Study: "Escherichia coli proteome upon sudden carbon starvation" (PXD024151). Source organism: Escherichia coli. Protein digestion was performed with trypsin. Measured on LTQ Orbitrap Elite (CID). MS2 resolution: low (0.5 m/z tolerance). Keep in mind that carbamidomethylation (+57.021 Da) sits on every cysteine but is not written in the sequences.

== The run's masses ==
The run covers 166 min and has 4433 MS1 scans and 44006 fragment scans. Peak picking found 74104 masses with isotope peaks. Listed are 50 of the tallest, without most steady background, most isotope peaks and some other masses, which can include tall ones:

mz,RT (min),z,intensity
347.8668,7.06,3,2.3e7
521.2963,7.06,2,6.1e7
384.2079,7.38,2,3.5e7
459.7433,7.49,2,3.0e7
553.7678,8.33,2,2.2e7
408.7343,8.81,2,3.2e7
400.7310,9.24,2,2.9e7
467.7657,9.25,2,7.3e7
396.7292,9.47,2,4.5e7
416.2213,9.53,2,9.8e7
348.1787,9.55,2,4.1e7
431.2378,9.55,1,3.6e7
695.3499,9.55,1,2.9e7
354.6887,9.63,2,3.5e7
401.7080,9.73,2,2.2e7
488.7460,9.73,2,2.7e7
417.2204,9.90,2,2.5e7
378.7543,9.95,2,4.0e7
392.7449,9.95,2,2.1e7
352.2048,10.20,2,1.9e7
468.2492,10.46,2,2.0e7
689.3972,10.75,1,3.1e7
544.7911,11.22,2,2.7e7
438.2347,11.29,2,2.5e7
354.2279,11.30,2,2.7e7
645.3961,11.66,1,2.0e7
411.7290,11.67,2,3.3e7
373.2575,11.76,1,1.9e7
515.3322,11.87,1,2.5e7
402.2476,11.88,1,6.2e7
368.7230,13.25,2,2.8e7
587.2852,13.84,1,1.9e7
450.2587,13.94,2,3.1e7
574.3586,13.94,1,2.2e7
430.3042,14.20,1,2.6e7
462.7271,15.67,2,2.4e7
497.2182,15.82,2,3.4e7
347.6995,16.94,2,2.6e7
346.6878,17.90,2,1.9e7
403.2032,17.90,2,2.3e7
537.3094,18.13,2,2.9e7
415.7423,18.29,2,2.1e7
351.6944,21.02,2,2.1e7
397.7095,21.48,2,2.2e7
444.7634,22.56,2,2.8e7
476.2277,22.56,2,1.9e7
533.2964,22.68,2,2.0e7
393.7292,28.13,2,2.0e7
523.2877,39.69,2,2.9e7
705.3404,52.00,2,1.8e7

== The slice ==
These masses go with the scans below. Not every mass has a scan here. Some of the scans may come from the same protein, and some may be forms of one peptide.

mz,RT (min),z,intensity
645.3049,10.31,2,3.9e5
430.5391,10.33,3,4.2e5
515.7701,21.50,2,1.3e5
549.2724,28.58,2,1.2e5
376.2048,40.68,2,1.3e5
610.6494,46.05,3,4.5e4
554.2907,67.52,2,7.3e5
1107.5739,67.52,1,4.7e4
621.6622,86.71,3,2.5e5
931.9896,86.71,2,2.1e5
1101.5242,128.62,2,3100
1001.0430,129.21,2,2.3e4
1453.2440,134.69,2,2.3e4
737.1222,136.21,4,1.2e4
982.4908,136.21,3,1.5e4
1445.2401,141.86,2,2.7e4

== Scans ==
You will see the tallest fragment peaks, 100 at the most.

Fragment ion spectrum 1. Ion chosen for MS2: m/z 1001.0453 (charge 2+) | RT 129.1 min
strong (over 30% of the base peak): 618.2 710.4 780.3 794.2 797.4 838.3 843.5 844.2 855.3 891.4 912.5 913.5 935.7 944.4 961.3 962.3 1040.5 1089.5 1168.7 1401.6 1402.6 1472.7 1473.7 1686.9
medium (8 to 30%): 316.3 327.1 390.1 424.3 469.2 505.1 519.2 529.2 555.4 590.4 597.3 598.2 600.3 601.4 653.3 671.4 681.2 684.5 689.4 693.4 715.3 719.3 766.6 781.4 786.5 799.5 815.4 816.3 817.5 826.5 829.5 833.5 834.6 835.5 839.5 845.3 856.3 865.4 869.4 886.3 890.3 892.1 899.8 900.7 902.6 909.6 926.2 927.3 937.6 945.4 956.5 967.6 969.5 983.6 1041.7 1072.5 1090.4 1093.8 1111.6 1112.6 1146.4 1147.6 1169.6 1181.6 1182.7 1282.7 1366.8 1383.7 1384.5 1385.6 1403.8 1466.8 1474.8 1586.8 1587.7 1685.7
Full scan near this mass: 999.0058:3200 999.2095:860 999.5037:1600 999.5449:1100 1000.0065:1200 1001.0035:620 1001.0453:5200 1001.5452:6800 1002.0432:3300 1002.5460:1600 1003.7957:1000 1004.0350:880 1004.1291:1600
Peptide matches:
1. VEFEITNGAKGPSAANVIAL: confident
Matched peaks:
  316.3 y3
  505.1 b4
  529.2 y5
  600.3 y6 or b5-18
  618.2 b5
  653.3 y7-18
  671.4 y7
  719.3 b6
  815.4 b7-18
  843.5 b17^2+
  855.3 y9
  856.3 y9 iso1
  890.3 b8
  912.5 y10
  913.5 y10 iso1
  935.7 b19^2+
  944.4 b9-17
  945.4 b9-17 iso1
  961.3 b9
  962.3 b9 iso1
  1040.5 y11
  1041.7 y11 iso1
  1072.5 b10-17
  1089.5 b10
  1090.4 b10 iso1
  1111.6 y12
  1146.4 b11
  1147.6 b11 iso1
  1168.7 y13
  1169.6 y13 iso1
  1282.7 y14
  1383.7 y15 or b14-18
  1401.6 b14
  1402.6 b14 iso1
  1472.7 b15
  1473.7 b15 iso1
  1586.8 b16
  1587.7 b16 iso1
  1685.7 b17

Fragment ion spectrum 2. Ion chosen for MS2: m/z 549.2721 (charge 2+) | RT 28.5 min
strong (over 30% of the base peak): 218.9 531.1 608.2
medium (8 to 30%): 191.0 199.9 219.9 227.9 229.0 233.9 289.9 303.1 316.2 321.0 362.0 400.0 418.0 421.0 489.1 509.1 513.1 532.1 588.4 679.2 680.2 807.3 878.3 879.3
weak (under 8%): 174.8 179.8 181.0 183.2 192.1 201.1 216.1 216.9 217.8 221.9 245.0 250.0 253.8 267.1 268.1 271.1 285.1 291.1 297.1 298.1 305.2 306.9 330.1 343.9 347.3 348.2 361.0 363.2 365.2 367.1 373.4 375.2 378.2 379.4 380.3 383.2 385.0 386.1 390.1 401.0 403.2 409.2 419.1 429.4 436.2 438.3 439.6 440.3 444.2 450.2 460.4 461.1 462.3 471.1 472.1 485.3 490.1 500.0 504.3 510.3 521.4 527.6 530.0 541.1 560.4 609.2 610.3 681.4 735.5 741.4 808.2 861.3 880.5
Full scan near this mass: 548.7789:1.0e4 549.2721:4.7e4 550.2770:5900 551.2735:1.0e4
Peptide matches:
1. FAAQ[Deamidated]AVM[Oxidation]GSAK: possible
2. FAAQAVM[Oxidation]GSAK via the M+1 peak: possible
Matched peaks for the leading candidate:
  191.0 a2
  218.9 b2
  289.9 b3
  362.0 y4
  363.2 y4 iso1
  472.1 b5-18
  509.1 y5
  510.3 y5 iso1
  608.2 y6
  609.2 y6 iso1
  679.2 y7
  680.2 y7 iso1
  879.3 y9

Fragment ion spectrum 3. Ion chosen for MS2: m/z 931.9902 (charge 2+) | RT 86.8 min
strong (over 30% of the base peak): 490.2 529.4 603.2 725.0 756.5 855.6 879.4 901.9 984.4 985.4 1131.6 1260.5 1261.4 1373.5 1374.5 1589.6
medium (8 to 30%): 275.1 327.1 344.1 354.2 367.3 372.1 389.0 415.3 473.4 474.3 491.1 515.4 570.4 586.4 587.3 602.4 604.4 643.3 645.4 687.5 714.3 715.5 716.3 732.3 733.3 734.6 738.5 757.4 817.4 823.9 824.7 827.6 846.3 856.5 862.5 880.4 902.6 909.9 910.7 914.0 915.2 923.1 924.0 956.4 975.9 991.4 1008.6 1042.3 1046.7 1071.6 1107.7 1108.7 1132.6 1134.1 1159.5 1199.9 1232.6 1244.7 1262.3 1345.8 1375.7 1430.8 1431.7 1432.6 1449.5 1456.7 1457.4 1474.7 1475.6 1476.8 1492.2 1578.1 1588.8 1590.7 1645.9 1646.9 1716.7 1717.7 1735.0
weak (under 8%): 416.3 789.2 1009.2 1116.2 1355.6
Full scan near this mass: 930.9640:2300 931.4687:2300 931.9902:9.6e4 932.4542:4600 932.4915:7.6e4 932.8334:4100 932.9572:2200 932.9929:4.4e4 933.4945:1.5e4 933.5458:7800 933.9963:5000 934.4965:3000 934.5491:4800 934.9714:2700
Peptide matches:
1. TLAEGQRVEFEITNGAK: confident
Matched peaks:
  275.1 y3
  372.1 y4-17
  389.0 y4
  415.3 b4
  490.2 y5
  491.1 y5 iso1
  603.2 y6
  604.4 y6 iso1
  687.5 b12^2+ or y12-18^2+
  714.3 y7-18
  725.0 y13^2+
  732.3 y7
  733.3 y7 iso1
  738.5 b7-18
  756.5 b7
  757.4 b7 iso1
  789.2 y14^2+
  855.6 b8
  856.5 b8 iso1
  879.4 y8
  880.4 y8 iso1
  923.1 p-18^2+
  984.4 b9
  985.4 b9 iso1
  991.4 y9-17
  1008.6 y9
  1107.7 y10
  1108.7 y10 iso1
  1131.6 b10
  1132.6 b10 iso1
  1260.5 b11
  1261.4 b11 iso1
  1355.6 b12-18
  1373.5 b12
  1374.5 b12 iso1
  1456.7 b13-18
  1474.7 b13
  1475.6 b13 iso1
  1588.8 b14
  1645.9 b15
  1646.9 b15 iso1
  1716.7 b16
  1717.7 b16 iso1

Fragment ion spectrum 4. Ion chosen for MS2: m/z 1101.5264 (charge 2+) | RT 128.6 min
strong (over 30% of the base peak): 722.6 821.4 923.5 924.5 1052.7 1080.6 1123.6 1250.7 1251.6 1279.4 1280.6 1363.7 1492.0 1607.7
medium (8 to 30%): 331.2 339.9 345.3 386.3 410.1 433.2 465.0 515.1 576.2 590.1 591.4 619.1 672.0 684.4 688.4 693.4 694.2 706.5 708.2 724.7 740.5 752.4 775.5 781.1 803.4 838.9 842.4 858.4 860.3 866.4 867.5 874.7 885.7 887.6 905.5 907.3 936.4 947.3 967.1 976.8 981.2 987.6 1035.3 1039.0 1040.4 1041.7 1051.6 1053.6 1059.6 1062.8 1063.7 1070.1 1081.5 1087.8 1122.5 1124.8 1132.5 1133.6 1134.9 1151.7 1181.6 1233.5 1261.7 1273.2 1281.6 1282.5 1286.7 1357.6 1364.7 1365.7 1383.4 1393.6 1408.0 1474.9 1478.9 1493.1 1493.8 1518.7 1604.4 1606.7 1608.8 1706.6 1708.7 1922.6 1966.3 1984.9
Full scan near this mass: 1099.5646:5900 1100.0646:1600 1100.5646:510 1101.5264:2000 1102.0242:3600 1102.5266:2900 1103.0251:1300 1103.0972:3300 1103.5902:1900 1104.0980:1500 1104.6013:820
Peptide matches:
1. MDSYVDQLQAQGGSMIM[Oxidation]LAK: probable
2. MDSYVDQLQAQGGSM[Oxidation]IMLAK: unlikely
Matched peaks for the leading candidate:
  331.2 y3
  591.4 y5
  693.4 b6-18
  722.6 y6
  821.4 b7-18
  866.4 y8
  867.5 y8 iso1
  905.5 y9-18
  923.5 y9
  924.5 y9 iso1
  1051.6 y10
  1080.6 b9
  1081.5 b9 iso1
  1122.5 y11
  1151.7 b10
  1250.7 y12
  1261.7 b11-18
  1279.4 b11
  1363.7 y13
  1364.7 y13 iso1
  1393.6 b13
  1492.0 y14
  1493.1 y14 iso1
  1606.7 y15
  1984.9 b18

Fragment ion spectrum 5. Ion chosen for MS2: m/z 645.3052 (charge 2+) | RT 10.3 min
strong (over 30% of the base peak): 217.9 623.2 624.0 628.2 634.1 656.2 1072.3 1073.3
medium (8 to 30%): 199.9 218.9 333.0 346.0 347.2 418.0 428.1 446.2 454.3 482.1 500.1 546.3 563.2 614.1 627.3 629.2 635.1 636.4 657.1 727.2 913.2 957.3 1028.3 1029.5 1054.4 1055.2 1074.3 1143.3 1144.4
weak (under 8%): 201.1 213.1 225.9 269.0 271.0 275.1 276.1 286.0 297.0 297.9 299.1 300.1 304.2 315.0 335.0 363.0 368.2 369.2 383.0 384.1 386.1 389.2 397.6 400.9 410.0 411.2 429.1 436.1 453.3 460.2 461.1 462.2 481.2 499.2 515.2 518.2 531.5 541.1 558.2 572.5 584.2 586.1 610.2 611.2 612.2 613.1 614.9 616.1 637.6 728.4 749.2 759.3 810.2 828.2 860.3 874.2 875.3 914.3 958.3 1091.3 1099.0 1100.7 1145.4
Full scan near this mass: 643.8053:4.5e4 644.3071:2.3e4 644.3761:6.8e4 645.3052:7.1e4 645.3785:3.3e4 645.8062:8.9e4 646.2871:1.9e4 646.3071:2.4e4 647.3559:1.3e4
Peptide matches:
1. TPGREDATEDAK: confident
Matched peaks:
  199.9 y2-18
  217.9 y2
  315.0 y3-18
  333.0 y3
  462.2 y4
  541.1 b5
  546.3 y10^2+
  563.2 y5
  616.1 y6-18
  628.2 a6
  634.1 y6
  635.1 y6 iso1
  636.4 p-18^2+
  656.2 b6
  657.1 b6 iso1
  727.2 b7
  728.4 b7 iso1
  749.2 y7
  810.2 b8-18
  828.2 b8
  860.3 y8-18
  957.3 b9
  958.3 b9 iso1
  1072.3 b10
  1073.3 b10 iso1
  1091.3 y10
  1143.3 b11
  1144.4 b11 iso1

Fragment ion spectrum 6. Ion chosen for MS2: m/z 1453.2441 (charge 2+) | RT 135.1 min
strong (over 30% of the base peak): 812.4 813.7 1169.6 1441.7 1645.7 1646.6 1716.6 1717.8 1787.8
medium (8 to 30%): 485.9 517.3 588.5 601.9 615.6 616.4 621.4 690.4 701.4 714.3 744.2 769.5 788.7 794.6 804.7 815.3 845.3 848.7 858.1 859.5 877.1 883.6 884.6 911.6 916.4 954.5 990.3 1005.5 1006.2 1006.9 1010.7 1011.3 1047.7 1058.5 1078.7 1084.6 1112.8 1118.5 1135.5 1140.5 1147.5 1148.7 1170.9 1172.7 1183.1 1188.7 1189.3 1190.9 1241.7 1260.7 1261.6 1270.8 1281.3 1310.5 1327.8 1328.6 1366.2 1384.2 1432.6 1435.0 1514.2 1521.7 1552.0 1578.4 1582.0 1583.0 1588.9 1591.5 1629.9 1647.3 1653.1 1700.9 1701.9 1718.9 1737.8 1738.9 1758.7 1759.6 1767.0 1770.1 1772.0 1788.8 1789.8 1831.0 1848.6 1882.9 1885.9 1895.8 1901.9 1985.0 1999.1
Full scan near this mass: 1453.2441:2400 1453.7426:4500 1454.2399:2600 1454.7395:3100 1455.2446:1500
Peptide matches:
1. AALEGADMVFIAAGM[Oxidation]GGGTGTGAAPVVAEVAK: probable
Matched peaks:
  517.3 y5
  812.4 y8
  883.6 y9
  884.6 y9 iso1
  954.5 y10
  1005.5 b10
  1118.5 b11
  1169.6 y13
  1260.7 b13
  1261.6 b13 iso1
  1270.8 y14
  1327.8 y15
  1441.7 y17
  1521.7 b16
  1588.9 y18
  1645.7 y19
  1646.6 y19 iso1
  1716.6 y20
  1787.8 y21
  1788.8 y21 iso1
  1882.9 y22-18

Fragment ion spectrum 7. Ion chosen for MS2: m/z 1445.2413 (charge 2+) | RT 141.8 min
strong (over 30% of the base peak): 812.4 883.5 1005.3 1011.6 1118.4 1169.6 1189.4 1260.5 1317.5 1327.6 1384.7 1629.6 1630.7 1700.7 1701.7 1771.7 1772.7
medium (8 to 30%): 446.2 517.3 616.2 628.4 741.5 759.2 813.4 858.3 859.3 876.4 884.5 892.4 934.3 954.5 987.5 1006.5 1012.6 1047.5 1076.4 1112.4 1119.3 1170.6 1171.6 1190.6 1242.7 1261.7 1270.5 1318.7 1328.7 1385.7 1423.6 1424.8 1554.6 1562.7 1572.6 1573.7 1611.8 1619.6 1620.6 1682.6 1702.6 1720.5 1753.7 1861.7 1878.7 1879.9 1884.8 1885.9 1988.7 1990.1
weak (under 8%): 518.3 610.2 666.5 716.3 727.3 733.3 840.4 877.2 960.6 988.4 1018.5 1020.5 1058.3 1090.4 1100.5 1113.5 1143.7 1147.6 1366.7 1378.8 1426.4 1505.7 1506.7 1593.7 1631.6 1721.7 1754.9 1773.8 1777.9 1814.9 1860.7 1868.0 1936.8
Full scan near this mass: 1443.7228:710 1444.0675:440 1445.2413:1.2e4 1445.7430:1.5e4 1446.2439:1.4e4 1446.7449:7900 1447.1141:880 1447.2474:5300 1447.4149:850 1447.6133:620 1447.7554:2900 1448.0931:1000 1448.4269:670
Compared with scan 6, the neutral mass is about 16.01 Da lighter. Shared peaks include that scan's b11, b13, y8, y9, y10, y13, y14 and y15. Shifted by that mass: scan 6's b16 to 1505.7, y18 to 1572.6, y19 to 1629.6, y20 to 1700.7, y21 to 1771.7.
Peptide matches:
1. AALEGADMVFIAAGMGGGTGTGAAPVVAEVAK: confident
Matched peaks:
  446.2 y4
  610.2 b7-18
  616.2 y6
  759.2 b8
  812.4 y8
  813.4 y8 iso1
  858.3 b9
  859.3 b9 iso1
  883.5 y9
  884.5 y9 iso1
  954.5 y10
  1005.3 b10
  1006.5 b10 iso1
  1011.6 y11
  1012.6 y11 iso1
  1090.4 a11
  1100.5 b11-18
  1112.4 y12
  1113.5 y12 iso1
  1118.4 b11
  1119.3 b11 iso1
  1169.6 y13
  1170.6 y13 iso1
  1189.4 b12
  1190.6 b12 iso1
  1260.5 b13
  1270.5 y14
  1317.5 b14
  1318.7 b14 iso1
  1327.6 y15
  1328.7 y15 iso1
  1366.7 y16-18
  1384.7 y16
  1385.7 y16 iso1
  1423.6 y17-18
  1424.8 y17-18 iso1
  1505.7 b16
  1554.6 y18-18
  1562.7 b17
  1572.6 y18
  1573.7 y18 iso1
  1619.6 b18
  1620.6 b18 iso1
  1629.6 y19
  1630.7 y19 iso1
  1682.6 y20-18
  1700.7 y20
  1701.7 y20 iso1
  1720.5 b19
  1721.7 b19 iso1
  1753.7 y21-18
  1771.7 y21
  1772.7 y21 iso1
  1860.7 b21-18
  1861.7 b21-18 iso1
  1878.7 b21
  1884.8 y22
  1885.9 y22 iso1
  1988.7 b23-18

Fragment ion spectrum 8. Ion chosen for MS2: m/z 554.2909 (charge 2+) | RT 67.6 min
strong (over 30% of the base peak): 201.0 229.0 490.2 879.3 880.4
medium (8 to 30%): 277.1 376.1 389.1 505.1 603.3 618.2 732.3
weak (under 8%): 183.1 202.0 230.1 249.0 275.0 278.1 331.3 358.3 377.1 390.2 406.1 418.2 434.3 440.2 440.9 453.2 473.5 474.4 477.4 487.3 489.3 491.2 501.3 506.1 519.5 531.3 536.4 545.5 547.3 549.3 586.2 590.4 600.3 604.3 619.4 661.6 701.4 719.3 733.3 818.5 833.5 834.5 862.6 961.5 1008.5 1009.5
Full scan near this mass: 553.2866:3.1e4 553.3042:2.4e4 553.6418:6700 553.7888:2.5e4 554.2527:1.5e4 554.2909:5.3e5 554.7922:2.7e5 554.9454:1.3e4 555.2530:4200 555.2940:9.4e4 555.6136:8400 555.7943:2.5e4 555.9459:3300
Relative to scan 3, the neutral mass is about 755.40 Da lighter. Recurring here: that scan's y3, y4, y5, y6, y7, y8 and y9. Shifted by that mass: scan 3's b9 to 229.0 (b2 here), b10 to 376.1 (b3 here), b11 to 505.1 (b4 here), b12 to 618.2 (b5 here), b13 to 719.3 (b6 here).
Peptide matches:
1. VEFEITNGAK: confident
Matched peaks:
  201.0 a2
  229.0 b2
  275.0 y3
  376.1 b3
  377.1 b3 iso1
  389.1 y4
  390.2 y4 iso1
  440.2 y8^2+
  490.2 y5
  491.2 y5 iso1
  505.1 b4
  506.1 b4 iso1
  586.2 y6-17
  603.3 y6
  604.3 y6 iso1
  618.2 b5
  701.4 b6-18
  719.3 b6
  732.3 y7
  733.3 y7 iso1
  879.3 y8
  880.4 y8 iso1
  1008.5 y9
  1009.5 y9 iso1

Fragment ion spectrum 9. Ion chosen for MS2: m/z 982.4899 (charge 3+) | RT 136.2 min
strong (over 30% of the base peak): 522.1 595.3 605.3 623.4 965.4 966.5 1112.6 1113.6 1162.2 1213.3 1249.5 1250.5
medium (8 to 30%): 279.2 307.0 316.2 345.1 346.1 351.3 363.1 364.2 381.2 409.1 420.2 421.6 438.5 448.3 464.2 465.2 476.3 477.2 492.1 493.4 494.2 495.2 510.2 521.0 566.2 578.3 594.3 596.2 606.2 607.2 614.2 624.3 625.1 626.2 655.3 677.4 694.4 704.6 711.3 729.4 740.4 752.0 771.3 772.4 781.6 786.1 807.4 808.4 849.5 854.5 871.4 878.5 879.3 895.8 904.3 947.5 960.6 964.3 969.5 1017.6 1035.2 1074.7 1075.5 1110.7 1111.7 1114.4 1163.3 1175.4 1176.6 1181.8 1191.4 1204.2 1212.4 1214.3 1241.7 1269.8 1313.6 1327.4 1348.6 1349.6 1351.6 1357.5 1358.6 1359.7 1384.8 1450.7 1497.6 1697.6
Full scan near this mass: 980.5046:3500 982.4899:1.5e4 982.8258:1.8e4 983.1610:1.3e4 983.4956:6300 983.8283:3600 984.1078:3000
Peptide matches:
1. GFGFITPEDGSKDVFVHFSAIQTNGFK: confident
Matched peaks:
  351.3 y3
  381.2 a4
  409.1 b4
  465.2 y4
  522.1 b5
  566.2 y5
  595.3 a6
  605.3 b6-18
  606.2 b6-18 iso1
  623.4 b6
  624.3 b6 iso1
  694.4 y6
  807.4 y7
  808.4 y7 iso1
  878.5 y8
  879.3 y8 iso1
  947.5 y9-18
  965.4 y9
  966.5 y9 iso1
  1112.6 y10
  1162.2 y21^2+
  1181.8 b22-18^2+
  1249.5 y11
  1250.5 y11 iso1
  1348.6 y12
  1349.6 y12 iso1
  1351.6 b13
  1450.7 b14

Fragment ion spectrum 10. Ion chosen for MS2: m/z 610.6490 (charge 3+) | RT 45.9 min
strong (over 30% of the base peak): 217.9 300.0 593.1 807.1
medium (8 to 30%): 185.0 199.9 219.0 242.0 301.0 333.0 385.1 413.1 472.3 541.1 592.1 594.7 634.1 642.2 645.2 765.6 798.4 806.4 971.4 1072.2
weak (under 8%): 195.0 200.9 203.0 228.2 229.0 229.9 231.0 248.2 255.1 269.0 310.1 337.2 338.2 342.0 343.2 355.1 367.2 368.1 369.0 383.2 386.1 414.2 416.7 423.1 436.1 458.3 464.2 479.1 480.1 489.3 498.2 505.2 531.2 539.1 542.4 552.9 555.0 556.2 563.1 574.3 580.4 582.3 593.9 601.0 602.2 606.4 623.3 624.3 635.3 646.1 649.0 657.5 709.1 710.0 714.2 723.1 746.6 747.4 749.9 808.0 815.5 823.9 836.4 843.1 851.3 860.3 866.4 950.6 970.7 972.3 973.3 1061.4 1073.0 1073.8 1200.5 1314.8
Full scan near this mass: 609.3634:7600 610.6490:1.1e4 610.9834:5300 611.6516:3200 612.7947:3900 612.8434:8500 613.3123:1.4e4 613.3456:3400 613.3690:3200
Compared with scan 5, this peptide measures about 540.33 Da heavier. Shared peaks include that scan's y2, y3 and y5.
Peptide matches:
1. ALDLKTPGREDATEDAK: confident
Matched peaks:
  185.0 b2
  199.9 y2-18
  217.9 y2
  300.0 b3
  333.0 y3
  385.1 a4
  413.1 b4
  414.2 b4 iso1
  541.1 b10^2+ or b5
  563.1 y5
  594.7 y11^2+
  634.1 y6 or b12^2+
  642.2 b6
  645.2 y12^2+
  765.6 y14^2+
  807.1 b15^2+

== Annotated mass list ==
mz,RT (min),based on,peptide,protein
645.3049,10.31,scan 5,TPGREDATEDAK,ptsG
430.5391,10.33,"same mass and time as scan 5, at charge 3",TPGREDATEDAK,ptsG
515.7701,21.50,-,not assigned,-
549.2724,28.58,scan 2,FAAQ[Deamidated]AVM[Oxidation]GSAK (uncertain),proC
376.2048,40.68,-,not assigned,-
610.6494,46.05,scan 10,ALDLKTPGREDATEDAK,ptsG
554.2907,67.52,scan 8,VEFEITNGAK,cspE
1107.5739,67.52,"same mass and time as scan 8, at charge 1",VEFEITNGAK,cspE
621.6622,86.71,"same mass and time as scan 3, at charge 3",TLAEGQRVEFEITNGAK,cspE
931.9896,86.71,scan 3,TLAEGQRVEFEITNGAK,cspE
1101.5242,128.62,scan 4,MDSYVDQLQAQGGSMIM[Oxidation]LAK (site uncertain),fumA
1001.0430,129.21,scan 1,VEFEITNGAKGPSAANVIAL,cspE
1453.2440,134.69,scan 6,AALEGADMVFIAAGM[Oxidation]GGGTGTGAAPVVAEVAK,ftsZ
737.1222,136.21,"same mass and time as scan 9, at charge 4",GFGFITPEDGSKDVFVHFSAIQTNGFK,cspE
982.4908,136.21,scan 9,GFGFITPEDGSKDVFVHFSAIQTNGFK,cspE
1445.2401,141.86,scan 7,AALEGADMVFIAAGMGGGTGTGAAPVVAEVAK,ftsZ

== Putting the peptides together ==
- Scans 1, 3, 8 and 9: 4 peptides of Cold shock-like protein CspE (cspE, P0A974). These scans cover residues 16-69 of its 69 residues.
- Scans 5 and 10: 2 peptides of PTS system glucose-specific EIICB component (ptsG, P69788). These scans cover residues 378-394 of its 477 residues.